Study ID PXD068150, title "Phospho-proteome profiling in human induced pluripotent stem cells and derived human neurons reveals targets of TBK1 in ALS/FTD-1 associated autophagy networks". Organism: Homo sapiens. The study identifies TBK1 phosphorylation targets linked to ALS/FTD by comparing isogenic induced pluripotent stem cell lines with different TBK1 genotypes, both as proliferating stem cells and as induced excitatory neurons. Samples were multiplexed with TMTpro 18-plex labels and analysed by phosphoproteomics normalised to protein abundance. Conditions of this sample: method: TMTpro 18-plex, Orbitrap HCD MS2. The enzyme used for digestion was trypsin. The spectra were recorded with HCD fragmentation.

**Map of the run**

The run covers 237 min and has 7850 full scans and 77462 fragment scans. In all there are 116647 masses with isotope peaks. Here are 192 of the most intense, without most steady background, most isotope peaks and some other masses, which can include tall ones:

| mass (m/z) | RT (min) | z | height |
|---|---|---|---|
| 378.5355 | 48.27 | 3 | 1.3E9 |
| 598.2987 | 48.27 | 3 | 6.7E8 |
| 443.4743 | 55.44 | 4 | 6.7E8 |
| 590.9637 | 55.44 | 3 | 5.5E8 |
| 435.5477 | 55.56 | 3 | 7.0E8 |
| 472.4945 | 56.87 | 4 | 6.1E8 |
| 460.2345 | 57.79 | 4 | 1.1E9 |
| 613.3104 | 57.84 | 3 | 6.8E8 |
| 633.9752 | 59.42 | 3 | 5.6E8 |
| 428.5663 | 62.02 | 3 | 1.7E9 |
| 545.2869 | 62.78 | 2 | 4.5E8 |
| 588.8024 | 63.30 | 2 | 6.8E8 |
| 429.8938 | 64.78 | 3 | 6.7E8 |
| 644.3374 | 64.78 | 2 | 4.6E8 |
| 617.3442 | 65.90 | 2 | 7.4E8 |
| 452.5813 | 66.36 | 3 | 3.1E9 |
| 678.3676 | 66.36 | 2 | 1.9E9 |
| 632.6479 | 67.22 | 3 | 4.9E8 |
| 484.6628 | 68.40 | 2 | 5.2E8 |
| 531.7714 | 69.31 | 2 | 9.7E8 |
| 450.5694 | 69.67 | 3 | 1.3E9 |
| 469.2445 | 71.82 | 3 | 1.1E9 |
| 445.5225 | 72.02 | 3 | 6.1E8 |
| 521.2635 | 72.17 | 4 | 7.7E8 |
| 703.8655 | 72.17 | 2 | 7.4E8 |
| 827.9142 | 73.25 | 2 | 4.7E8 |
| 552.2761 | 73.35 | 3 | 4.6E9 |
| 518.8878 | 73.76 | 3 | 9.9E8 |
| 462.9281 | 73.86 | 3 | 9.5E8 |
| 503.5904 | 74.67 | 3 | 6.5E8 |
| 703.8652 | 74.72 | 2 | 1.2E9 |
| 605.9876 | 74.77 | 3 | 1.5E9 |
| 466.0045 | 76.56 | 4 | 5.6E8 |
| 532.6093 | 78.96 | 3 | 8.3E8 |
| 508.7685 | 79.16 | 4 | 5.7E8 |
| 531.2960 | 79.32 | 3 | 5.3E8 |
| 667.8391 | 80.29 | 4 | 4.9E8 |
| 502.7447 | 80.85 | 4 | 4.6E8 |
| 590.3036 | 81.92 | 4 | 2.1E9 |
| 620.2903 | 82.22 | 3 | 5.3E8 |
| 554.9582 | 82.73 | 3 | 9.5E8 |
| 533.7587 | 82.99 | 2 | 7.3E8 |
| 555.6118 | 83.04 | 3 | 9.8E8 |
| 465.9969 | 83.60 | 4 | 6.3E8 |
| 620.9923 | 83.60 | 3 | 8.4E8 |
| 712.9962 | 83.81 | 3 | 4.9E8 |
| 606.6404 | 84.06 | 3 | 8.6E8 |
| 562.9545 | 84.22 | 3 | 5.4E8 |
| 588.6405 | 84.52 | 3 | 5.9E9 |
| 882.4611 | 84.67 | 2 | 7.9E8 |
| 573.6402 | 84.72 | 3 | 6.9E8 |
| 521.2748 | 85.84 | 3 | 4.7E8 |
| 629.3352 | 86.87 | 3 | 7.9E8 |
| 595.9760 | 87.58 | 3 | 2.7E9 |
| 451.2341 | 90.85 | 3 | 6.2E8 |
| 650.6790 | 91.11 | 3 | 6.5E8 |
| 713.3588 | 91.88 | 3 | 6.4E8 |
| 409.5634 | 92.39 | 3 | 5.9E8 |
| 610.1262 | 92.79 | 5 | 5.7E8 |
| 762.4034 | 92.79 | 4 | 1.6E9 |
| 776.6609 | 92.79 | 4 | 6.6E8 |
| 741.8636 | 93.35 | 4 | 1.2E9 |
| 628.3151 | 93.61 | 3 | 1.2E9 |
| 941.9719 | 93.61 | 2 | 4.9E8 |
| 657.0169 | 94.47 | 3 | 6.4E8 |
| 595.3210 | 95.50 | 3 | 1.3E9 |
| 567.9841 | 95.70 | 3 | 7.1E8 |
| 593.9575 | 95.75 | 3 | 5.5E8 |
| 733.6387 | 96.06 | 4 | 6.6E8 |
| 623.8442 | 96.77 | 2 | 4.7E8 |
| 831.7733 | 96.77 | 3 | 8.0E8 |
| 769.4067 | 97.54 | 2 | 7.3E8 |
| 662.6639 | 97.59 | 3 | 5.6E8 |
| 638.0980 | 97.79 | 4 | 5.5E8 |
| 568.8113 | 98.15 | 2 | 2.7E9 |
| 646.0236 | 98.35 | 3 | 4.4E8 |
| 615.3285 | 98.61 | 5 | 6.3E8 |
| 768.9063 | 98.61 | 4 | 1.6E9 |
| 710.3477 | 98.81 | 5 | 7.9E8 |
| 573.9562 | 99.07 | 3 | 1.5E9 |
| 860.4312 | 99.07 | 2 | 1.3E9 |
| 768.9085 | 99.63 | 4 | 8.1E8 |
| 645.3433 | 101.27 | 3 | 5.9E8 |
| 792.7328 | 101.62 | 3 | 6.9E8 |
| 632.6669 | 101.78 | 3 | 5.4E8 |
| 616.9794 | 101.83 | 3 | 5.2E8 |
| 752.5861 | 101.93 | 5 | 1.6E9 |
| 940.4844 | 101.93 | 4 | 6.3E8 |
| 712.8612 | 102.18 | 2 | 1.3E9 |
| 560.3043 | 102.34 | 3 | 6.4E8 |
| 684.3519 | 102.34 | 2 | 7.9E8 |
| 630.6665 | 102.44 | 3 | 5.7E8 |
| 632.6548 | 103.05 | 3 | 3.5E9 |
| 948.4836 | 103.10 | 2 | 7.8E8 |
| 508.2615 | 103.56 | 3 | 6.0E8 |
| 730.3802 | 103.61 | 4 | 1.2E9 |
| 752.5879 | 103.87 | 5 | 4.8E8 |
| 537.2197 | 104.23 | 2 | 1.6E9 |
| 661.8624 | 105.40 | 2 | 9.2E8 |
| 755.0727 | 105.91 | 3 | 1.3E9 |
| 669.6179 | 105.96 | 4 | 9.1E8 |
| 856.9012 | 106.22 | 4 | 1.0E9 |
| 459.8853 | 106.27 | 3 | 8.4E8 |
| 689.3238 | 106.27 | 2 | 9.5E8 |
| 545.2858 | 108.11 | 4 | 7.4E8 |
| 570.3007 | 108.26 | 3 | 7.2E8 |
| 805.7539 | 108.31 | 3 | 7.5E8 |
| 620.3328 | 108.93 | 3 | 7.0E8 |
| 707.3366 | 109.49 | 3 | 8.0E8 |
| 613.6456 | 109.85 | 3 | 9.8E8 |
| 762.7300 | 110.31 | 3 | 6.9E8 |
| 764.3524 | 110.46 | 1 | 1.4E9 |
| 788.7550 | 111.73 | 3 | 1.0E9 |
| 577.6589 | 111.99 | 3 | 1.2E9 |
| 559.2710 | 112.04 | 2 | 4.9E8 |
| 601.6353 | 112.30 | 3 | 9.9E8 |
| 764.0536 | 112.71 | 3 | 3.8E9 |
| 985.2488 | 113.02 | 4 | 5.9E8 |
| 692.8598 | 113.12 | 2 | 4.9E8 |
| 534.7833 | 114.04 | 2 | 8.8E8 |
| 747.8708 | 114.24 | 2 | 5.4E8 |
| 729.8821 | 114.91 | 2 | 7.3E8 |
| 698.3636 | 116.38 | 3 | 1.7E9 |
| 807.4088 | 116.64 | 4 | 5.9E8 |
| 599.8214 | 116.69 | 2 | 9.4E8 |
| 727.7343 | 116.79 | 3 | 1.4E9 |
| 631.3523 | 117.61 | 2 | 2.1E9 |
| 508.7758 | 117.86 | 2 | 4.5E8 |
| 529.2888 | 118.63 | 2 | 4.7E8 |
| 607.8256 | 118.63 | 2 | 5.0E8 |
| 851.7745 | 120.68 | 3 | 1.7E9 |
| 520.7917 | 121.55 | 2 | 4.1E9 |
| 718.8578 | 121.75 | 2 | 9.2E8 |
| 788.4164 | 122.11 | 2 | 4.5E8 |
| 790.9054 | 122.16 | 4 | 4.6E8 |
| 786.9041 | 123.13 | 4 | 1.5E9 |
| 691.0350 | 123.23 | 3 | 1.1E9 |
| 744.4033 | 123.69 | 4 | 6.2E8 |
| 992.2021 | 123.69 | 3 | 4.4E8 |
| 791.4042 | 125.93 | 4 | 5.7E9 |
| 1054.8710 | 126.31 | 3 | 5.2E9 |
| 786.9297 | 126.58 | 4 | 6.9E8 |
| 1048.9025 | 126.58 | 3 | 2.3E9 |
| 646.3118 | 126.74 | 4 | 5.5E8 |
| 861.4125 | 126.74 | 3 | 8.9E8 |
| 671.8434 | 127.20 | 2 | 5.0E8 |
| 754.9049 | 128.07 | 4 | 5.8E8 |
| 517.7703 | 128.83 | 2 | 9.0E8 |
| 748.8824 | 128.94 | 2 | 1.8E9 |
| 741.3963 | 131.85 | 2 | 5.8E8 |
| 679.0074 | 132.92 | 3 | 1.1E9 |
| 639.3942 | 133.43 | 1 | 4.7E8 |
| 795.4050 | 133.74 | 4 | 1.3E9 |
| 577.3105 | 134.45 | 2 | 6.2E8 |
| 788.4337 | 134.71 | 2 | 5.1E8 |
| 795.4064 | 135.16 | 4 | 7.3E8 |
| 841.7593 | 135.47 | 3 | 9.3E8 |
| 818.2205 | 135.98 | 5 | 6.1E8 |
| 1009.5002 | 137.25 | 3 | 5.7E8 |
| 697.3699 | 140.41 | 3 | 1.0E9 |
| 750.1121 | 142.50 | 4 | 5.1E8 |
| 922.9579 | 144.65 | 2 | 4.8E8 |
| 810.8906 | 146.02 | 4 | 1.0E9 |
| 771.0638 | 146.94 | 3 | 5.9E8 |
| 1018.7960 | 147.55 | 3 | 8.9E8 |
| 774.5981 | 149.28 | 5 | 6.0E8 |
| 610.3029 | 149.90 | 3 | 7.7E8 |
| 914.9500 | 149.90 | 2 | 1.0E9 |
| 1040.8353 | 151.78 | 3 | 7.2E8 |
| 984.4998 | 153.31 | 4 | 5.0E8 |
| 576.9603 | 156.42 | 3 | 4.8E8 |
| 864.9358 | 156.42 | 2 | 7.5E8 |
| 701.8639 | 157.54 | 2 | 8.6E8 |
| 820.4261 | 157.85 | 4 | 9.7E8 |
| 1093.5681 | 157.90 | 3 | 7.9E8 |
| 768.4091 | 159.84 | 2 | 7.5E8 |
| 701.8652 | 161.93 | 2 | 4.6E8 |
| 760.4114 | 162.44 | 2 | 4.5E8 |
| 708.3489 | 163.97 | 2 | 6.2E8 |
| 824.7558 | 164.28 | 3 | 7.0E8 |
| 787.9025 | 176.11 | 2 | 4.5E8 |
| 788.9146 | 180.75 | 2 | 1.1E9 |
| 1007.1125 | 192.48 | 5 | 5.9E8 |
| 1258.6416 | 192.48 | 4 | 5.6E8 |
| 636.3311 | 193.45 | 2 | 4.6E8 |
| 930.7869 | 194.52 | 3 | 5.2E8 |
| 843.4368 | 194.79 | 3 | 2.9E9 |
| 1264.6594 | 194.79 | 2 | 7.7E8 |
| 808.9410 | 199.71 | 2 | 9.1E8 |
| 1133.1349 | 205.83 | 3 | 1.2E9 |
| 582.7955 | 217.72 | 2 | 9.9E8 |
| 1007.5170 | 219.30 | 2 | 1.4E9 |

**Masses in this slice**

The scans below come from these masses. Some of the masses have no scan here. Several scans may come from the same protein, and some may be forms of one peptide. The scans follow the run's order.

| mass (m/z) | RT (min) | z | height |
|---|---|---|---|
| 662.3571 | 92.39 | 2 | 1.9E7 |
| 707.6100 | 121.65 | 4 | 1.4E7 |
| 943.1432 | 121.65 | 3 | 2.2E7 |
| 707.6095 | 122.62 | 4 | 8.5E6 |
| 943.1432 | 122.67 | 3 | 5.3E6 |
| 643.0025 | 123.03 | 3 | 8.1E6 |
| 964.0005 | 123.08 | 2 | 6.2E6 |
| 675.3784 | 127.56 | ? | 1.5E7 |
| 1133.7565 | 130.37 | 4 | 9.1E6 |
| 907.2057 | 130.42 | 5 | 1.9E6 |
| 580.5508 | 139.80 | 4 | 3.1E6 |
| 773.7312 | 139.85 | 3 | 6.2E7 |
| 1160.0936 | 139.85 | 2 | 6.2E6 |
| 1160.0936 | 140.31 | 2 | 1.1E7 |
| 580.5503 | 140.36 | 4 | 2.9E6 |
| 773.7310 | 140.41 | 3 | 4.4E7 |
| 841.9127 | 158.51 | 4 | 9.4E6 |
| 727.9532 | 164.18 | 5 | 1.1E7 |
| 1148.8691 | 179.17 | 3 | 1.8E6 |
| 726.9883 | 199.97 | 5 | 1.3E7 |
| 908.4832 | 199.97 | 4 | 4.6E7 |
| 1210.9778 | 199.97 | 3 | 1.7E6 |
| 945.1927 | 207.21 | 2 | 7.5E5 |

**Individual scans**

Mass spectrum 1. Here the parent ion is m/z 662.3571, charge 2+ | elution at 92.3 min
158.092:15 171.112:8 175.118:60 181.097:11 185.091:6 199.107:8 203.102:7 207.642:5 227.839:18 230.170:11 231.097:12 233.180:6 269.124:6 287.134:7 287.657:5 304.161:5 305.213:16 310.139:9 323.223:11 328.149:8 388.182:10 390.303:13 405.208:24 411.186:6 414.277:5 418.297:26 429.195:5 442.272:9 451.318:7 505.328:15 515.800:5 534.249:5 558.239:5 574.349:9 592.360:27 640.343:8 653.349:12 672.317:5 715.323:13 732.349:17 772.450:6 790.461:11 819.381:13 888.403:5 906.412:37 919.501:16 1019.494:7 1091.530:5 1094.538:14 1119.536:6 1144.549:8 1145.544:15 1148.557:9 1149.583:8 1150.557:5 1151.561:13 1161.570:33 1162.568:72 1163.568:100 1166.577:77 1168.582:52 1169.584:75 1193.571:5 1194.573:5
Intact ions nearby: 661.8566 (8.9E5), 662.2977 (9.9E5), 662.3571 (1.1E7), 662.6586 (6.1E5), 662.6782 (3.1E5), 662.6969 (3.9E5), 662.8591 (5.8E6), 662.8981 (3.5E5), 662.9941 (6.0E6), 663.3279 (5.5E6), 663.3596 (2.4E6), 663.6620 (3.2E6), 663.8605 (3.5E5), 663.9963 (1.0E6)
Explained peaks:
| m/z | ion |
|---|---|
| 175.118 | y1 |
| 304.161 | y2 |
| 405.208 | y3 |
| 534.249 | y4 |
| 732.349 | y6 |
| 819.381 | y7 |
| 906.412 | y8 |
| 418.297 | b1 |
| 505.328 | b2 |
| 592.360 | b3 |
| 790.461 | b5 |
| 919.501 | b6 |
| 1149.583 | b8 |
| 158.092 | y1-NH3 |
| 287.134 | y2-NH3 |
| 388.182 | y3-NH3 |
| 715.323 | y6-NH3 |
| 888.403 | y8-H2O |
| 574.349 | b3-H2O |
| 772.450 | b5-H2O |
| 390.303 | a1 |
| 653.349 | parent-H2O 2+ |
| 310.139 | internal PTE-H2O |
| 328.149 | internal PTE |
| 429.195 | internal PTET |
| 558.239 | internal PTETE |
| 305.213 | intact tag |
Possible sequences:
* (tmtpro)-ISSPTETER | 99%
From: Protein S100-A11 (S100A11, P31949)

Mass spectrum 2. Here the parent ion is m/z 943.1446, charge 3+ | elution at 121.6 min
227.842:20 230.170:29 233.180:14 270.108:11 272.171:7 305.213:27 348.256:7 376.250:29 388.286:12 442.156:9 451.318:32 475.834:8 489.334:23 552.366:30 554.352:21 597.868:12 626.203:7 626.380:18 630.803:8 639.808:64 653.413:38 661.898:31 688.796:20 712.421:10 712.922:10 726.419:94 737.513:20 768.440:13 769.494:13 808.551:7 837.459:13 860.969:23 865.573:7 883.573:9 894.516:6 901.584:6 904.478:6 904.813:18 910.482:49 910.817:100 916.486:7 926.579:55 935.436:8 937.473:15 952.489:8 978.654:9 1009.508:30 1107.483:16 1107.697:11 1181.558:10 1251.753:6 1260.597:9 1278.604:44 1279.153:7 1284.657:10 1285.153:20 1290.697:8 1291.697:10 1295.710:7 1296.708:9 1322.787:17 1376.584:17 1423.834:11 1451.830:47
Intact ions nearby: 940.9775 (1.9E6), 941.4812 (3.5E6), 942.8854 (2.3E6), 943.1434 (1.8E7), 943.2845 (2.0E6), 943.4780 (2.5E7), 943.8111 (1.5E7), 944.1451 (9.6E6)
Explained peaks:
| m/z | ion |
|---|---|
| 451.318 | y1 |
| 552.366 | y2 |
| 653.413 | y3 |
| 768.440 | y4 |
| 935.436 | y5 |
| 1107.483 | y7 |
| 1376.584 | y10 |
| 688.796 | y10 2+ |
| 737.513 | b1 |
| 808.551 | b2 |
| 865.573 | b3 |
| 978.654 | b4 |
| 1107.697 | b5 |
| 554.352 | b5 2+ |
| 597.868 | b6 2+ |
| 1251.753 | b7 |
| 626.380 | b7 2+ |
| 1322.787 | b8 |
| 661.898 | b8 2+ |
| 1451.830 | b9 |
| 726.419 | b9 2+ |
| 860.969 | b12 2+ |
| 837.459 | y5-H3PO4 |
| 952.489 | y6-H3PO4 |
| 1009.508 | y7-H3PO4 |
| 1181.558 | y9-H3PO4 |
| 1278.604 | y10-H3PO4 |
| 639.808 | y10-H3PO4 2+ |
| 1423.834 | a9 |
| 910.482 | parent-H3PO4 3+ |
| 937.473 | parent-NH3 3+ |
| 270.108 | internal PGD |
| 442.156 | internal PGDGD |
| 305.213 | intact tag |
| 910.817 | parent-H3PO4 3+ isotope |
Possible sequences:
* (tmtpro)-K(tmtpro)AGLESGAEPGDGDS(ph)DTTK(tmtpro) | 99%
From: H/ACA ribonucleoprotein complex subunit DKC1 (DKC1, O60832)

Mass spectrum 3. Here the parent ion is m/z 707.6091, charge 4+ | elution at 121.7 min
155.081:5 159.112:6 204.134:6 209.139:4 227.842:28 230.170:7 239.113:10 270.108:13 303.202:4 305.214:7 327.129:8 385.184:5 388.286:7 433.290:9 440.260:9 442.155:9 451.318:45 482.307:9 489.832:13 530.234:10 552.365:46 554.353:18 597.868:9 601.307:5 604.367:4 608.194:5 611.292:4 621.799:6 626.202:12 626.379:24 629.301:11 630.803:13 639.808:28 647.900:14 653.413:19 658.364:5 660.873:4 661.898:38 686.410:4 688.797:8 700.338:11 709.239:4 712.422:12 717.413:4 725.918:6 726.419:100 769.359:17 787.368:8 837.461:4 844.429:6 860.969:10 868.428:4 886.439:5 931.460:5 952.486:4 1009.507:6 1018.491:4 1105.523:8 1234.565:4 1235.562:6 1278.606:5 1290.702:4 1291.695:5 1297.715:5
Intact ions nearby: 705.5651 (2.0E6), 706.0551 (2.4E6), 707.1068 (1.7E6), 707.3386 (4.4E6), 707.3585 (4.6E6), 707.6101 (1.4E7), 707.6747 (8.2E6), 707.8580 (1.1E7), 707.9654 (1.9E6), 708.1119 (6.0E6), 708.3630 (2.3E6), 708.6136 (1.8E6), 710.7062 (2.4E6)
Same neutral mass as scan 2, in a different charge state and at about the same time. The peaks in common include scan 2's b7 2+, b8 2+, b9 2+, b12 2+, y1, y2, y3 and y10 2+.
Explained peaks:
| m/z | ion |
|---|---|
| 451.318 | y1 |
| 552.365 | y2 |
| 653.413 | y3 |
| 688.797 | y10 2+ |
| 433.290 | b3 2+ |
| 489.832 | b4 2+ |
| 554.353 | b5 2+ |
| 597.868 | b6 2+ |
| 626.379 | b7 2+ |
| 661.898 | b8 2+ |
| 726.419 | b9 2+ |
| 860.969 | b12 2+ |
| 837.461 | y5-H3PO4 |
| 952.486 | y6-H3PO4 |
| 1009.507 | y7-H3PO4 |
| 1278.606 | y10-H3PO4 |
| 639.808 | y10-H3PO4 2+ |
| 717.413 | b9-H2O 2+ |
| 155.081 | internal PG |
| 270.108 | internal PGD |
| 327.129 | internal PGDG |
| 442.155 | internal PGDGD |
| 305.214 | intact tag |
Possible sequences:
* (tmtpro)-K(tmtpro)AGLESGAEPGDGDS(ph)DTTK(tmtpro) | 99%
From: H/ACA ribonucleoprotein complex subunit DKC1 (DKC1, O60832)

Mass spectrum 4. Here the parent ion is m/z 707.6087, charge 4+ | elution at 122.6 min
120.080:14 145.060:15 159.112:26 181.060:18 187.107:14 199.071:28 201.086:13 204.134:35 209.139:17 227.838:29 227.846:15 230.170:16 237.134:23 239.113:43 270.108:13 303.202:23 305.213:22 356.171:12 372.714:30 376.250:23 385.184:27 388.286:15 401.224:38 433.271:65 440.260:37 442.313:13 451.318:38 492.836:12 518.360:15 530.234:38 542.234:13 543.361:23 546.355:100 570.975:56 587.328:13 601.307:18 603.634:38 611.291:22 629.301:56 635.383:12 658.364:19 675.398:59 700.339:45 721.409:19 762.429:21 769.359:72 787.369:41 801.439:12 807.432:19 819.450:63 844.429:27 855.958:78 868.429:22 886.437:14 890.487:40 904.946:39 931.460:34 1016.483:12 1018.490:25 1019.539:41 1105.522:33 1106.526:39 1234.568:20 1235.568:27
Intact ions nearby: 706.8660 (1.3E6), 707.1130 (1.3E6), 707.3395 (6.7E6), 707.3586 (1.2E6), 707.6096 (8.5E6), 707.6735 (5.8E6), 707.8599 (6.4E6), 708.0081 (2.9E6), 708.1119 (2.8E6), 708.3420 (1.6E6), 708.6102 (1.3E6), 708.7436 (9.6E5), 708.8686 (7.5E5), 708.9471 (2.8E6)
Explained peaks:
| m/z | ion |
|---|---|
| 451.318 | y1 |
| 442.313 | y2 2+ |
| 492.836 | y3 2+ |
| 543.361 | y4 2+ |
| 904.946 | y11 2+ |
| 603.634 | y11 3+ |
| 376.250 | b1 |
| 433.271 | b2 |
| 546.355 | b3 |
| 675.398 | b4 |
| 762.429 | b5 |
| 819.450 | b6 |
| 890.487 | b7 |
| 635.383 | y6-H3PO4 2+ |
| 721.409 | y8-H3PO4 2+ |
| 807.432 | y10-H3PO4 2+ |
| 855.958 | y11-H3PO4 2+ |
| 801.439 | b6-H2O |
| 518.360 | a3 |
| 270.108 | internal PGD |
| 305.213 | intact tag |
Possible sequences:
* (tmtpro)-AGLESGAEPGDGDS(ph)DTTK(tmtpro)K(tmtpro) | 95%
From: H/ACA ribonucleoprotein complex subunit DKC1 (DKC1, O60832)

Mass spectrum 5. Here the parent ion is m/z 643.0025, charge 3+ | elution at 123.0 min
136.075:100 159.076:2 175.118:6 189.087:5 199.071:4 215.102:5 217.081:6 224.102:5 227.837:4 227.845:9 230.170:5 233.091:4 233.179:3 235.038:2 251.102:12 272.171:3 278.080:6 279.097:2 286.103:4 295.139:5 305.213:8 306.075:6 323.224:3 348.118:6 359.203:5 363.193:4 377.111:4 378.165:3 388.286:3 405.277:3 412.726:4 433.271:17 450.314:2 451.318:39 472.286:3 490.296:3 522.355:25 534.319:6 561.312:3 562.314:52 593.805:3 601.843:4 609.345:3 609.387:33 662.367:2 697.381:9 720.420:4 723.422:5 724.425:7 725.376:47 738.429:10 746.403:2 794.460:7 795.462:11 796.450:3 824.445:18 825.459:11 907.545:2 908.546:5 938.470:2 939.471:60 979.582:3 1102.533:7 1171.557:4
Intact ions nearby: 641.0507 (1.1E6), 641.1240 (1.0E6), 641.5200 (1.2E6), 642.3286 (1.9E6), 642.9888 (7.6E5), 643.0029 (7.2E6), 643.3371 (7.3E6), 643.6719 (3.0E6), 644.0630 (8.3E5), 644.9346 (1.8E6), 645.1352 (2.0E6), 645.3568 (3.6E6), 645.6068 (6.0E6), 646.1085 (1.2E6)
Explained peaks:
| m/z | ion |
|---|---|
| 451.318 | y1 |
| 522.355 | y2 |
| 609.387 | y3 |
| 738.429 | y4 |
| 825.459 | y5 |
| 433.271 | b1 |
| 562.314 | b2 |
| 725.376 | b3 |
| 824.445 | b4 |
| 939.471 | b5 |
| 1102.533 | b6 |
| 720.420 | y4-H2O |
| 1171.557 | b7-H2O |
| 405.277 | a1 |
| 534.319 | a2 |
| 697.381 | a3 |
| 796.450 | a4 |
| 159.076 | internal SA |
| 189.087 | internal SE-CO |
| 199.071 | internal SE-H2O |
| 215.102 | internal VD |
| 217.081 | internal SE |
| 233.091 | internal YS-H2O |
| 251.102 | internal YS |
| 279.097 | internal DY |
| 378.165 | internal YVD |
| 136.075 | imm(Y) |
| 305.213 | intact tag |
Possible sequences:
* (tmtpro)-QEYVDYSESAK(tmtpro) | 99%
From: H/ACA ribonucleoprotein complex subunit DKC1 (DKC1, O60832)

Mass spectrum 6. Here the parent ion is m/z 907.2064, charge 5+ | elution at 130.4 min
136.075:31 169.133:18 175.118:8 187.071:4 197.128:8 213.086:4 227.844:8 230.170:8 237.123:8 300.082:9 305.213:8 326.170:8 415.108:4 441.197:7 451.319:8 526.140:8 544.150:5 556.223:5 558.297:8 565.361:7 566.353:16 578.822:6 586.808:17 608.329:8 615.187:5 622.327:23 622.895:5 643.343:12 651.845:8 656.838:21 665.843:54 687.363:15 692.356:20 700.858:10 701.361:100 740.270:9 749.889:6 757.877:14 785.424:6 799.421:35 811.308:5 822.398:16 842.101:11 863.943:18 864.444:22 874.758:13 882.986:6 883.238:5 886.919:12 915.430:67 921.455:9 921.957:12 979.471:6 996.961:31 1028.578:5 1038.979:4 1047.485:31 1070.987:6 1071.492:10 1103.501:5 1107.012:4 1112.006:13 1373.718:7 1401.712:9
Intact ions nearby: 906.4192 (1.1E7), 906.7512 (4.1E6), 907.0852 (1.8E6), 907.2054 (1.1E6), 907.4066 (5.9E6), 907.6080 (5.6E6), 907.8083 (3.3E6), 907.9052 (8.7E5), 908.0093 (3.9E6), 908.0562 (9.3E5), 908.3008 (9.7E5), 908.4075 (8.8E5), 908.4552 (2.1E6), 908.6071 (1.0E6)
Explained peaks:
| m/z | ion |
|---|---|
| 175.118 | y1 |
| 1028.578 | y6 |
| 578.822 | y7 2+ |
| 643.343 | y8 2+ |
| 700.858 | y9 2+ |
| 757.877 | y10 2+ |
| 822.398 | y11 2+ |
| 886.919 | y12 2+ |
| 915.430 | y13 2+ |
| 996.961 | y14 2+ |
| 1047.485 | y15 2+ |
| 1112.006 | y16 2+ |
| 558.297 | b8 2+ |
| 586.808 | b9 2+ |
| 622.327 | b10 2+ |
| 665.843 | b11 2+ |
| 1401.712 | b12 |
| 701.361 | b12 2+ |
| 749.889 | b13 2+ |
| 799.421 | b14 2+ |
| 863.943 | b15 2+ |
| 921.455 | b16 2+ |
| 1038.979 | y15-NH3 2+ |
| 1103.501 | y16-NH3 2+ |
| 656.838 | b11-H2O 2+ |
| 692.356 | b12-H2O 2+ |
| 1070.987 | b19-H3PO4 2+ |
| 1373.718 | a12 |
| 169.133 | internal PV-CO |
| 187.071 | internal DA |
| 197.128 | internal PV |
| 326.170 | internal PVE |
| 441.197 | internal PVED |
| 556.223 | internal PVEDD |
| 136.075 | imm(Y) |
| 305.213 | intact tag |
| 864.444 | b15 2+ isotope |
| 921.957 | b16 2+ isotope |
| 1071.492 | b19-H3PO4 2+ isotope |
Possible sequences:
* (tmtpro)-REPGGWGAGASAPVEDDS(ph)DAETYGEENDEQGNYSK(tmtpro)R | 98%
From: Cell death regulator Aven (AVEN, Q9NQS1)

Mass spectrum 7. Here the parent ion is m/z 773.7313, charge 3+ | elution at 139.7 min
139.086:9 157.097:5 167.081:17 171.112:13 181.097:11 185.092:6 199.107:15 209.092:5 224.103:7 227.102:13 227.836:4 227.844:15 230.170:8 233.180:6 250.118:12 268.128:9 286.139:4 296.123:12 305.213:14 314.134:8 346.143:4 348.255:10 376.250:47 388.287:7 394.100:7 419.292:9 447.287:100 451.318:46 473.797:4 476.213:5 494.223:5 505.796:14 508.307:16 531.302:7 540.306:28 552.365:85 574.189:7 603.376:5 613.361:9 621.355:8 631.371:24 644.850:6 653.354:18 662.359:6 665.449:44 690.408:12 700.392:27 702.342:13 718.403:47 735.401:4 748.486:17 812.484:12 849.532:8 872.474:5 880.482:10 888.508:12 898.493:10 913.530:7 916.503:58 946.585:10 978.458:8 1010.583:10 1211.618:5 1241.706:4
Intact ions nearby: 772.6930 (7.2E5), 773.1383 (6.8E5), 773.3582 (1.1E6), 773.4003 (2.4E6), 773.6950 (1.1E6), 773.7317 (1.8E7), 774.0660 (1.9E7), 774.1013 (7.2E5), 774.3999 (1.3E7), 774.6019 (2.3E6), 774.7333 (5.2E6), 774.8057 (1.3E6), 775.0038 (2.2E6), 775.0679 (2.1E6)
Explained peaks:
| m/z | ion |
|---|---|
| 451.318 | y1 |
| 552.365 | y2 |
| 665.449 | y3 |
| 812.484 | y4 |
| 913.530 | y5 |
| 1010.583 | y6 |
| 505.796 | y6 2+ |
| 702.342 | y9 2+ |
| 376.250 | b1 |
| 447.287 | b2 |
| 631.371 | b4 |
| 718.403 | b5 |
| 916.503 | b7 |
| 748.486 | y4-CH4SO |
| 849.532 | y5-CH4SO |
| 946.585 | y6-CH4SO |
| 473.797 | y6-CH4SO 2+ |
| 540.306 | y7-H3PO4 2+ |
| 653.354 | y9-H3PO4 2+ |
| 613.361 | b4-H2O |
| 700.392 | b5-H2O |
| 898.493 | b7-H2O |
| 1211.618 | b10-H3PO4 |
| 348.255 | a1 |
| 419.292 | a2 |
| 603.376 | a4 |
| 690.408 | a5 |
| 888.508 | a7 |
| 157.097 | internal PS-CO |
| 167.081 | internal PS-H2O |
| 171.112 | internal PT-CO |
| 181.097 | internal PT-H2O |
| 185.092 | internal PS |
| 199.107 | internal PT |
| 209.092 | internal PE-H2O |
| 227.102 | internal PE |
| 268.128 | internal SPT-H2O |
| 286.139 | internal SPT |
| 346.143 | internal PTM(ox) |
| 394.100 | internal PES(ph) |
| 305.213 | intact tag |
Possible sequences:
* (tmtpro)-AAPSSPTPES(ph)PTM(ox)LTK(tmtpro) | 99%
From: Inner centromere protein (INCENP, Q9NQS7)

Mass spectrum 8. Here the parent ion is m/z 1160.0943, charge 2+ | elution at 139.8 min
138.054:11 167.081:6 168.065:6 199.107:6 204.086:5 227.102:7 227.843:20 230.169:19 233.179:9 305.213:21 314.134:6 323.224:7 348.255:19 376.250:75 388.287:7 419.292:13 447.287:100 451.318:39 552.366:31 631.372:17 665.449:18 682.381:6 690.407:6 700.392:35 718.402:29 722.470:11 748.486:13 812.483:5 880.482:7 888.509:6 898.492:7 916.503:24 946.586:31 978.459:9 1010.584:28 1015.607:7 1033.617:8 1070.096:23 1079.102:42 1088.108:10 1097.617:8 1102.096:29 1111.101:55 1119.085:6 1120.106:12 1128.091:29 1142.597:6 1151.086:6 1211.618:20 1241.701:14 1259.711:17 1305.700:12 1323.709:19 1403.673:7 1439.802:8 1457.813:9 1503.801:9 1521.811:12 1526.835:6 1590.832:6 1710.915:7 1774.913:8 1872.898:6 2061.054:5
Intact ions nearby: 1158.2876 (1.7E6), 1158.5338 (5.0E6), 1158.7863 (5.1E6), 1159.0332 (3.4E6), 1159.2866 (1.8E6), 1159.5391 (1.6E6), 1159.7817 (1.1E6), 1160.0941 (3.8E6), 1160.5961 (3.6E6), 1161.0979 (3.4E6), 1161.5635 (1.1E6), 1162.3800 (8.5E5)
The same neutral mass as scan 7, in a different charge state and at about the same time. Shared peaks include scan 7's b4, b5, b7, y1, y2, y3, y4 and y6.
Explained peaks:
| m/z | ion |
|---|---|
| 451.318 | y1 |
| 552.366 | y2 |
| 665.449 | y3 |
| 812.483 | y4 |
| 1010.584 | y6 |
| 1403.673 | y9 |
| 1872.898 | y14 |
| 376.250 | b1 |
| 447.287 | b2 |
| 631.372 | b4 |
| 718.402 | b5 |
| 916.503 | b7 |
| 1142.597 | b9 |
| 748.486 | y4-CH4SO |
| 946.586 | y6-CH4SO |
| 1305.700 | y9-H3PO4 |
| 1503.801 | y11-H3PO4 |
| 1590.832 | y12-H3PO4 |
| 1774.913 | y14-H3PO4 |
| 700.392 | b5-H2O |
| 898.492 | b7-H2O |
| 1211.618 | b10-H3PO4 |
| 348.255 | a1 |
| 419.292 | a2 |
| 690.407 | a5 |
| 888.509 | a7 |
| 1111.101 | parent-H3PO4 2+ |
| 1128.091 | parent-CH4SO 2+ |
| 1151.086 | parent-H2O 2+ |
| 199.107 | internal PT |
| 227.102 | internal PE |
| 305.213 | intact tag |
Possible sequences:
* (tmtpro)-AAPSSPTPES(ph)PTM(ox)LTK(tmtpro) | 75%
* (tmtpro)-AAPSS(ph)PTPESPTM(ox)LTK(tmtpro) | 15%
* (tmtpro)-AAPSSPT(ph)PESPTM(ox)LTK(tmtpro) | 5%
From: Inner centromere protein (INCENP, Q9NQS7)

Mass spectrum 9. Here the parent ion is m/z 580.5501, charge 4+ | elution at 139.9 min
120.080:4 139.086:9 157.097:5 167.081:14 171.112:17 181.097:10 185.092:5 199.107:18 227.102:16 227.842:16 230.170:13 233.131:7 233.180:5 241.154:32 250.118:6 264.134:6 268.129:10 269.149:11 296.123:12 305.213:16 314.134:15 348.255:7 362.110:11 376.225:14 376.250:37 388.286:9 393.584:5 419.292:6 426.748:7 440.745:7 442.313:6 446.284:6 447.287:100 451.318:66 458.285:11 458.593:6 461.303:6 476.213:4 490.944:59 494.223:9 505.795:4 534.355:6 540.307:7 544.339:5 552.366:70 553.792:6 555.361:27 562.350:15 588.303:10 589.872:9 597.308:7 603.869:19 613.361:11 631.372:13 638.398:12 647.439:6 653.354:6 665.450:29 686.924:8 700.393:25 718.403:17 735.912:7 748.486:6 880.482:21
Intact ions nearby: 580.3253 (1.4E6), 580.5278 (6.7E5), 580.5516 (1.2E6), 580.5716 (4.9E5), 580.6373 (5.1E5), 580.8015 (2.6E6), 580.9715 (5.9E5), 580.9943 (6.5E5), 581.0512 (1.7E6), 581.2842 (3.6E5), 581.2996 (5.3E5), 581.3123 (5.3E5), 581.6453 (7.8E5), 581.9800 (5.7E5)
Same neutral mass as scan 7, in a different charge state and at about the same time. Recurring here: scan 7's b1, b2, b4, b5, y1, y2, y3 and y6 2+.
Explained peaks:
| m/z | ion |
|---|---|
| 451.318 | y1 |
| 552.366 | y2 |
| 665.450 | y3 |
| 505.795 | y6 2+ |
| 376.250 | b1 |
| 447.287 | b2 |
| 544.339 | b3 |
| 631.372 | b4 |
| 718.403 | b5 |
| 534.355 | y2-H2O |
| 647.439 | y3-H2O |
| 748.486 | y4-CH4SO |
| 540.307 | y7-H3PO4 2+ |
| 653.354 | y9-H3PO4 2+ |
| 613.361 | b4-H2O |
| 700.393 | b5-H2O |
| 348.255 | a1 |
| 419.292 | a2 |
| 157.097 | internal PS-CO |
| 167.081 | internal PS-H2O |
| 171.112 | internal PT-CO |
| 181.097 | internal PT-H2O |
| 185.092 | internal PS |
| 199.107 | internal PT |
| 227.102 | internal PE |
| 305.213 | intact tag |
Possible sequences:
* (tmtpro)-AAPSSPTPES(ph)PTM(ox)LTK(tmtpro) | 90%
* (tmtpro)-AAPSSPT(ph)PESPTM(ox)LTK(tmtpro) | 5%
From: Inner centromere protein (INCENP, Q9NQS7)

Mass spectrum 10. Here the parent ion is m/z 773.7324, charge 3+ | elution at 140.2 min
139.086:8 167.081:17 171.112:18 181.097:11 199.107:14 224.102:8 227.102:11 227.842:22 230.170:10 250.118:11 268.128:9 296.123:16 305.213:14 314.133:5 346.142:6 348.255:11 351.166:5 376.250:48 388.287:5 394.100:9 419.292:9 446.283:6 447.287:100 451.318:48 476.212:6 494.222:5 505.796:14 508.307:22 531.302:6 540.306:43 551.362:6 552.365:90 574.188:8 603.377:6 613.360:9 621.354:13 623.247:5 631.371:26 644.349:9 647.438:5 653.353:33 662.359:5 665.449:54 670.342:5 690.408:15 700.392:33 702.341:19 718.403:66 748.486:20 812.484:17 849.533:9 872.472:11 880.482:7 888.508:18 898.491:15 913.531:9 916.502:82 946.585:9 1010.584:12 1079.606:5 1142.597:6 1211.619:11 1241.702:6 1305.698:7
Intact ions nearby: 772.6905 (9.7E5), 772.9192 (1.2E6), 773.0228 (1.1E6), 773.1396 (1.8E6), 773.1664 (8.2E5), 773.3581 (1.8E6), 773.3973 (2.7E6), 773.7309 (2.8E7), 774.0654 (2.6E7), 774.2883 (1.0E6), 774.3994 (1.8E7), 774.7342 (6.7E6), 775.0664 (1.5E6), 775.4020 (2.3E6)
The same precursor as scan 7. The peaks in common include scan 7's y1, y2, y3, y4, y5, y6, y6 2+ and y9 2+.
Explained peaks:
| m/z | ion |
|---|---|
| 451.318 | y1 |
| 552.365 | y2 |
| 665.449 | y3 |
| 812.484 | y4 |
| 913.531 | y5 |
| 1010.584 | y6 |
| 505.796 | y6 2+ |
| 702.341 | y9 2+ |
| 376.250 | b1 |
| 447.287 | b2 |
| 631.371 | b4 |
| 718.403 | b5 |
| 916.502 | b7 |
| 1142.597 | b9 |
| 647.438 | y3-H2O |
| 748.486 | y4-CH4SO |
| 849.533 | y5-CH4SO |
| 946.585 | y6-CH4SO |
| 1079.606 | y7-H3PO4 |
| 540.306 | y7-H3PO4 2+ |
| 1305.698 | y9-H3PO4 |
| 653.353 | y9-H3PO4 2+ |
| 670.342 | y9-CH4SO 2+ |
| 613.360 | b4-H2O |
| 700.392 | b5-H2O |
| 898.491 | b7-H2O |
| 1211.619 | b10-H3PO4 |
| 348.255 | a1 |
| 419.292 | a2 |
| 603.377 | a4 |
| 690.408 | a5 |
| 888.508 | a7 |
| 171.112 | internal PT-CO |
| 181.097 | internal PT-H2O |
| 199.107 | internal PT |
| 227.102 | internal PE |
| 346.142 | internal PTM(ox) |
| 394.100 | internal PES(ph) |
| 305.213 | intact tag |
Possible sequences:
* (tmtpro)-AAPSSPTPES(ph)PTM(ox)LTK(tmtpro) | 99%
From: Inner centromere protein (INCENP, Q9NQS7)

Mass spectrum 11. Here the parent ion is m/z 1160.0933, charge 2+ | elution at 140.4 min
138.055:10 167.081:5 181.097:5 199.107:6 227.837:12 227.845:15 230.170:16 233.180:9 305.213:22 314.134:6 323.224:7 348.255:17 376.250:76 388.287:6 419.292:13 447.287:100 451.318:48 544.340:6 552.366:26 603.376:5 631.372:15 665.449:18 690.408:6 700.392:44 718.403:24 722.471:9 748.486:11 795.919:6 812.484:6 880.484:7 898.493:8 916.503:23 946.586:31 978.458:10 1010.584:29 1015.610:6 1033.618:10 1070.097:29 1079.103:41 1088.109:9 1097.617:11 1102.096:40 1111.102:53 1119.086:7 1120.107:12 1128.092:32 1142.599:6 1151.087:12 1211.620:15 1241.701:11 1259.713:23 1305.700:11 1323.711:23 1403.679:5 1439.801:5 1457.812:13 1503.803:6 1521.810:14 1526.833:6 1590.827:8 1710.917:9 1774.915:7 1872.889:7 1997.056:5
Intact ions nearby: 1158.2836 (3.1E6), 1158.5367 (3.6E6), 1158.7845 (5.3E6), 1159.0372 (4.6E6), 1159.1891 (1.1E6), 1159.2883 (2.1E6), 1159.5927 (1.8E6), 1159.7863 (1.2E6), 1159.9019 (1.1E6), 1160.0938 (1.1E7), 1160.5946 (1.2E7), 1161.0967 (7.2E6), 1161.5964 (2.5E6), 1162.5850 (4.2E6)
Same neutral mass as scan 7, at another charge. Shared peaks include that scan's b4, b5, b7, y1, y2, y3, y4 and y6.
Explained peaks:
| m/z | ion |
|---|---|
| 451.318 | y1 |
| 552.366 | y2 |
| 665.449 | y3 |
| 812.484 | y4 |
| 1010.584 | y6 |
| 1403.679 | y9 |
| 1872.889 | y14 |
| 376.250 | b1 |
| 447.287 | b2 |
| 544.340 | b3 |
| 631.372 | b4 |
| 718.403 | b5 |
| 916.503 | b7 |
| 1142.599 | b9 |
| 748.486 | y4-CH4SO |
| 946.586 | y6-CH4SO |
| 1305.700 | y9-H3PO4 |
| 1503.803 | y11-H3PO4 |
| 1590.827 | y12-H3PO4 |
| 795.919 | y12-H3PO4 2+ |
| 1774.915 | y14-H3PO4 |
| 700.392 | b5-H2O |
| 898.493 | b7-H2O |
| 1211.620 | b10-H3PO4 |
| 348.255 | a1 |
| 419.292 | a2 |
| 603.376 | a4 |
| 690.408 | a5 |
| 1111.102 | parent-H3PO4 2+ |
| 1128.092 | parent-CH4SO 2+ |
| 1151.087 | parent-H2O 2+ |
| 181.097 | internal PT-H2O |
| 199.107 | internal PT |
| 305.213 | intact tag |
Possible sequences:
* (tmtpro)-AAPSSPTPES(ph)PTM(ox)LTK(tmtpro) | 75%
* (tmtpro)-AAPSS(ph)PTPESPTM(ox)LTK(tmtpro) | 15%
* (tmtpro)-AAPSSPT(ph)PESPTM(ox)LTK(tmtpro) | 5%
From: Inner centromere protein (INCENP, Q9NQS7)

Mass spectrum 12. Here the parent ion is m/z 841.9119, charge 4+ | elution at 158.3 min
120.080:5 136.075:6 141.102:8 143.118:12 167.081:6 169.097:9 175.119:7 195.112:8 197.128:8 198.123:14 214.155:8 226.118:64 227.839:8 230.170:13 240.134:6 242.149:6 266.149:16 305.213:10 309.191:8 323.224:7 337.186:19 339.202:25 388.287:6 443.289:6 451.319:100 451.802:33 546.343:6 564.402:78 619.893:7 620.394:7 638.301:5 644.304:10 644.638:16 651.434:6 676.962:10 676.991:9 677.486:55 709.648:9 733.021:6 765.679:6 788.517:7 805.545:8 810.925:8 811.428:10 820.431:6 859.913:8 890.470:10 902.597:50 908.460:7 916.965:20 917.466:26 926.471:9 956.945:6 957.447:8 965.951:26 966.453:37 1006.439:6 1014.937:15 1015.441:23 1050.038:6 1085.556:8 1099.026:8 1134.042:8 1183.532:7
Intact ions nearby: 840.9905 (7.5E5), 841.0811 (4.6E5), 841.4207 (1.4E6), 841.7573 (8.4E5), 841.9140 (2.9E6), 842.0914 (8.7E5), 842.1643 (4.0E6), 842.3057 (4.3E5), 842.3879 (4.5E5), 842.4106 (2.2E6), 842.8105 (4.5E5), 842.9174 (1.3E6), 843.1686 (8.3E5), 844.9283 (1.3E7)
Explained peaks:
| m/z | ion |
|---|---|
| 451.319 | y1 |
| 564.402 | y2 |
| 677.486 | y3 |
| 805.545 | y4 |
| 902.597 | y5 |
| 451.802 | y5 2+ |
| 619.893 | y9 2+ |
| 788.517 | y4-NH3 |
| 443.289 | y5-NH3 2+ |
| 546.343 | b4-H3PO4 2+ |
| 859.913 | b9-H3PO4 2+ |
| 1014.937 | b11-H3PO4 2+ |
| 141.102 | internal PA-CO |
| 169.097 | internal PA |
| 195.112 | internal PP |
| 198.123 | internal PQ-CO |
| 214.155 | internal QL-CO |
| 226.118 | internal PQ |
| 240.134 | internal PAA |
| 242.149 | internal QL |
| 266.149 | internal PPA |
| 337.186 | internal PPAA |
| 339.202 | internal PQL |
| 305.213 | intact tag |
| 620.394 | y9 2+ isotope |
| 1015.441 | b11-H3PO4 2+ isotope |
Possible sequences:
* (tmtpro)-K(tmtpro)RES(ph)ESES(ph)DET(ph)PPAAPQLIK(tmtpro) | 40%
* (tmtpro)-K(tmtpro)RES(ph)ES(ph)ESDET(ph)PPAAPQLIK(tmtpro) | 40%
* (tmtpro)-K(tmtpro)RESES(ph)ES(ph)DET(ph)PPAAPQLIK(tmtpro) | 5%
* another sequence or form | 15%
From: H/ACA ribonucleoprotein complex subunit DKC1 (DKC1, O60832)

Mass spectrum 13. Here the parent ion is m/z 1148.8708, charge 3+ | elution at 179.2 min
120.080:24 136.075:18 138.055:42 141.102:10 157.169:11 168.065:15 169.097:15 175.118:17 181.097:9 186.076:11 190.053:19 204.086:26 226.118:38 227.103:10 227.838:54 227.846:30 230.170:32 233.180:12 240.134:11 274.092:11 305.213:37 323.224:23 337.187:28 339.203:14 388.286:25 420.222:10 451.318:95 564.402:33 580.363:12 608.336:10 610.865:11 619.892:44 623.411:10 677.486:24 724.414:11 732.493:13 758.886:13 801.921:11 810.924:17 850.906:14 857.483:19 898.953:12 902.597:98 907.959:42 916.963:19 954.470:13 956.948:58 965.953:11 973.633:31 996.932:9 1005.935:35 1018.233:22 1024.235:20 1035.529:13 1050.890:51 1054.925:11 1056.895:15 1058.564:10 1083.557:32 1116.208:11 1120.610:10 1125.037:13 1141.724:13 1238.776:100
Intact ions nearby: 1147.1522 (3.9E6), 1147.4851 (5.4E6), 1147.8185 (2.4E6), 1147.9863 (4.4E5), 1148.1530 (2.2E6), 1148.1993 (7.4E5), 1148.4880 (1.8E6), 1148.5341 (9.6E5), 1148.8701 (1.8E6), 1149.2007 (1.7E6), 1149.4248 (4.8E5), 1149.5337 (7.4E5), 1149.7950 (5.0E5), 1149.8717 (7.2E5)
Explained peaks:
| m/z | ion |
|---|---|
| 451.318 | y1 |
| 564.402 | y2 |
| 677.486 | y3 |
| 902.597 | y5 |
| 973.633 | y6 |
| 1141.724 | y8 |
| 1238.776 | y9 |
| 619.892 | y9 2+ |
| 610.865 | b5-H3PO4 2+ |
| 758.886 | b7-H3PO4 2+ |
| 1054.925 | b11-H3PO4 2+ |
| 1116.208 | parent-H3PO4 3+ |
| 240.134 | internal PAA |
| 337.187 | internal PPAA |
| 339.203 | internal PQL |
| 305.213 | intact tag |
Possible sequences:
* (tmtpro)-K(tmtpro)RES(ph)ES(ph)ES(ph)DET(ph)PPAAPQLIK(tmtpro) | 80%
* another sequence or form | 20%
From: H/ACA ribonucleoprotein complex subunit DKC1 (DKC1, O60832), if the peptide is right

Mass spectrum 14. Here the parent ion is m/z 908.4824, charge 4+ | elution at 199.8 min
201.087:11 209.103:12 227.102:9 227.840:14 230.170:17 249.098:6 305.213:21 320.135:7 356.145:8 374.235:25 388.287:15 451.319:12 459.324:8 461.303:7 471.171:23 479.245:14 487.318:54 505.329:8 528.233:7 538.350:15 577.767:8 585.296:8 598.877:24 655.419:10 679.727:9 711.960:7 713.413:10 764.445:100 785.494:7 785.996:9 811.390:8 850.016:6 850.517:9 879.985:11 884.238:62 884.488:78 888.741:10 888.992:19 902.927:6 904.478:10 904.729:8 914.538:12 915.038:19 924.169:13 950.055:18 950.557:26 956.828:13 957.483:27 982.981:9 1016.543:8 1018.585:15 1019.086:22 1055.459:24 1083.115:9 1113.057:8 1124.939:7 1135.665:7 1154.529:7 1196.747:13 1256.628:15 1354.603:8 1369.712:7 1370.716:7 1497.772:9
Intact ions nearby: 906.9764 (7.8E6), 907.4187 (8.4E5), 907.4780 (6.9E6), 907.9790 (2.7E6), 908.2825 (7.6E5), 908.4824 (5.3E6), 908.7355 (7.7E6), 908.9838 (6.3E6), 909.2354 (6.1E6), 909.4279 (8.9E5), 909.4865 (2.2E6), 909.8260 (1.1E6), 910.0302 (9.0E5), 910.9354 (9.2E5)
Explained peaks:
| m/z | ion |
|---|---|
| 451.319 | y1 |
| 538.350 | y2 |
| 764.445 | y4 |
| 1196.747 | y5 |
| 598.877 | y5 2+ |
| 655.419 | y6 2+ |
| 711.960 | y7 2+ |
| 785.494 | y8 2+ |
| 850.016 | y9 2+ |
| 914.538 | y10 2+ |
| 950.055 | y11 2+ |
| 1018.585 | y12 2+ |
| 585.296 | b2 |
| 811.390 | b4 |
| 1055.459 | b6 |
| 1154.529 | b7 |
| 1354.603 | b9 |
| 487.318 | b2-H3PO4 |
| 713.413 | b4-H3PO4 |
| 957.483 | b6-H3PO4 |
| 1256.628 | b9-H3PO4 |
| 1369.712 | b10-H3PO4 |
| 1497.772 | b11-H3PO4 |
| 201.087 | internal AE |
| 209.103 | internal HA |
| 227.102 | internal PE |
| 356.145 | internal PEE |
| 471.171 | internal PEED |
| 305.213 | intact tag |
| 785.996 | y8 2+ isotope |
| 850.517 | y9 2+ isotope |
| 915.038 | y10 2+ isotope |
| 950.557 | y11 2+ isotope |
| 1019.086 | y12 2+ isotope |
| 1370.716 | b10-H3PO4 isotope |
Possible sequences:
* (tmtpro)-S(ph)LPEEDVAEIQHAEEFLIK(tmtpro)PESK(tmtpro) | 99%
From: H/ACA ribonucleoprotein complex subunit DKC1 (DKC1, O60832)

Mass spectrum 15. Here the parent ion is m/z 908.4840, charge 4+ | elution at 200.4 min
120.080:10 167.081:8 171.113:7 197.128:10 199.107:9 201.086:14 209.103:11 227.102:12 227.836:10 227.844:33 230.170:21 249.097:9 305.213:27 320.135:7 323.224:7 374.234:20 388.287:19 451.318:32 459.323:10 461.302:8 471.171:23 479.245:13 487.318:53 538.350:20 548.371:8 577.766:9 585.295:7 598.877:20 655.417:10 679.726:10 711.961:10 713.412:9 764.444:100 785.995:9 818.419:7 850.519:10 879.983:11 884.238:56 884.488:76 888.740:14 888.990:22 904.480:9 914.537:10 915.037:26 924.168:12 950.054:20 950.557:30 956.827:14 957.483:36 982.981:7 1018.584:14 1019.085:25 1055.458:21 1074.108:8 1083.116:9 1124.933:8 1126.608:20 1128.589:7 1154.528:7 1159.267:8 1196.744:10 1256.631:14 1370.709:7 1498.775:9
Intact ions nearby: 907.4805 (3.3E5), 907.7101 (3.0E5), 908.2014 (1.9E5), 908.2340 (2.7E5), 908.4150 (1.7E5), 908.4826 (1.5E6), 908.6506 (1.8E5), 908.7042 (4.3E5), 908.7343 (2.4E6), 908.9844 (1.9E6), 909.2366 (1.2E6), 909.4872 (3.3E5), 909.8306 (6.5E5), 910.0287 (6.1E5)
The same precursor as scan 14. Shared peaks include that scan's y4, y5, y5 2+, y6 2+, y7 2+, y10 2+, y11 2+ and y12 2+.
Explained peaks:
| m/z | ion |
|---|---|
| 451.318 | y1 |
| 538.350 | y2 |
| 764.444 | y4 |
| 1196.744 | y5 |
| 598.877 | y5 2+ |
| 655.417 | y6 2+ |
| 711.961 | y7 2+ |
| 914.537 | y10 2+ |
| 950.054 | y11 2+ |
| 1018.584 | y12 2+ |
| 585.295 | b2 |
| 1055.458 | b6 |
| 1154.528 | b7 |
| 1074.108 | y13-NH3 2+ |
| 487.318 | b2-H3PO4 |
| 713.412 | b4-H3PO4 |
| 957.483 | b6-H3PO4 |
| 1256.631 | b9-H3PO4 |
| 471.171 | internal PEED |
| 120.080 | imm(F) |
| 305.213 | intact tag |
| 950.557 | y11 2+ isotope |
| 1019.085 | y12 2+ isotope |
Possible sequences:
* (tmtpro)-S(ph)LPEEDVAEIQHAEEFLIK(tmtpro)PESK(tmtpro) | 99%
From: H/ACA ribonucleoprotein complex subunit DKC1 (DKC1, O60832)

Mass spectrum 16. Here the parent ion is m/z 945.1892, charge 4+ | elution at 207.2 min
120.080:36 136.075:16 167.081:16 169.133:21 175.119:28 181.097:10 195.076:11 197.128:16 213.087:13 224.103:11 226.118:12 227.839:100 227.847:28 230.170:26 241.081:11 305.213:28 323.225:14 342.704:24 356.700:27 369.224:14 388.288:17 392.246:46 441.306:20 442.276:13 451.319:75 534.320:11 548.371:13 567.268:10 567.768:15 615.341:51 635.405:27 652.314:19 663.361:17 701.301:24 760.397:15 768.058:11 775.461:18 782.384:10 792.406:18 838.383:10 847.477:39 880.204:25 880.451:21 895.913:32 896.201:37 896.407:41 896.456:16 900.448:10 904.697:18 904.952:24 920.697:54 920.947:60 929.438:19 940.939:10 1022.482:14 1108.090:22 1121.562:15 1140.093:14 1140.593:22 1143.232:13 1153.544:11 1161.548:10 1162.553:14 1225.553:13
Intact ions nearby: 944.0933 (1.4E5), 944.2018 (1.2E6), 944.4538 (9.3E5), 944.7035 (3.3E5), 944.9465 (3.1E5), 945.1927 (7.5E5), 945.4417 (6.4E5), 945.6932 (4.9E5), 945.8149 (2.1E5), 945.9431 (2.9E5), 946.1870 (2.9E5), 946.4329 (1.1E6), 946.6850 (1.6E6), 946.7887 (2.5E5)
Explained peaks: no ion series assigned
Possible sequences: unidentified

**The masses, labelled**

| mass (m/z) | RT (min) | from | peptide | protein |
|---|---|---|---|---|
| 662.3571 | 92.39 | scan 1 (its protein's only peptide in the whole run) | (tmtpro)-ISSPTETER | S100A11 (rests on one peptide) |
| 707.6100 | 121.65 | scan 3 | (tmtpro)-K(tmtpro)AGLESGAEPGDGDS(ph)DTTK(tmtpro) | DKC1 |
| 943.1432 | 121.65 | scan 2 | (tmtpro)-K(tmtpro)AGLESGAEPGDGDS(ph)DTTK(tmtpro) | DKC1 |
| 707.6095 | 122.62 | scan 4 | (tmtpro)-AGLESGAEPGDGDS(ph)DTTK(tmtpro)K(tmtpro) | DKC1 |
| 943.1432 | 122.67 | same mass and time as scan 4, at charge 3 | (tmtpro)-AGLESGAEPGDGDS(ph)DTTK(tmtpro)K(tmtpro) | DKC1 |
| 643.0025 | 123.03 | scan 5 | (tmtpro)-QEYVDYSESAK(tmtpro) | DKC1 |
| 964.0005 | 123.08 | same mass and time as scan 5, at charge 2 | (tmtpro)-QEYVDYSESAK(tmtpro) | DKC1 |
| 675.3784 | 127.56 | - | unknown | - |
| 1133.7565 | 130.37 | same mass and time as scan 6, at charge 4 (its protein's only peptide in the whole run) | (tmtpro)-REPGGWGAGASAPVEDDS(ph)DAETYGEENDEQGNYSK(tmtpro)R | AVEN (rests on one peptide) |
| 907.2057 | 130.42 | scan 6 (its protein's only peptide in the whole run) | (tmtpro)-REPGGWGAGASAPVEDDS(ph)DAETYGEENDEQGNYSK(tmtpro)R | AVEN (rests on one peptide) |
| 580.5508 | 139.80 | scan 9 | (tmtpro)-AAPSSPTPES(ph)PTM(ox)LTK(tmtpro) (site uncertain) | INCENP |
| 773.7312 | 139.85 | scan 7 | (tmtpro)-AAPSSPTPES(ph)PTM(ox)LTK(tmtpro) | INCENP |
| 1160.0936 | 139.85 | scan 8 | (tmtpro)-AAPSSPTPES(ph)PTM(ox)LTK(tmtpro) (site uncertain) | INCENP |
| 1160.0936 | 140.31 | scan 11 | (tmtpro)-AAPSSPTPES(ph)PTM(ox)LTK(tmtpro) (site uncertain) | INCENP |
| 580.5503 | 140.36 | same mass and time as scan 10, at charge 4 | (tmtpro)-AAPSSPTPES(ph)PTM(ox)LTK(tmtpro) | INCENP |
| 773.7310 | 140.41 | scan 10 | (tmtpro)-AAPSSPTPES(ph)PTM(ox)LTK(tmtpro) | INCENP |
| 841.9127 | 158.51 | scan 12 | (tmtpro)-K(tmtpro)RES(ph)ESES(ph)DET(ph)PPAAPQLIK(tmtpro) (site uncertain) | DKC1 |
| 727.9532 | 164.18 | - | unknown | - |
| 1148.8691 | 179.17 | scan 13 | (tmtpro)-K(tmtpro)RES(ph)ES(ph)ES(ph)DET(ph)PPAAPQLIK(tmtpro) (uncertain) | DKC1, if the peptide is right |
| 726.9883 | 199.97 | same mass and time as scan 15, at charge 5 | (tmtpro)-S(ph)LPEEDVAEIQHAEEFLIK(tmtpro)PESK(tmtpro) | DKC1 |
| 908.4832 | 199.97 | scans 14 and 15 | (tmtpro)-S(ph)LPEEDVAEIQHAEEFLIK(tmtpro)PESK(tmtpro) | DKC1 |
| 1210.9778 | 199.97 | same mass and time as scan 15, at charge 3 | (tmtpro)-S(ph)LPEEDVAEIQHAEEFLIK(tmtpro)PESK(tmtpro) | DKC1 |
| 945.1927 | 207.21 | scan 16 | unknown | - |

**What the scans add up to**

- Scans 2, 3, 4, 5, 12, 14 and 15: 5 peptides of H/ACA ribonucleoprotein complex subunit DKC1 (DKC1, O60832). These scans cover residues 21-43, 414-424, 448-467 and 480-499 of its 514 residues. Scan 13 may belong here too.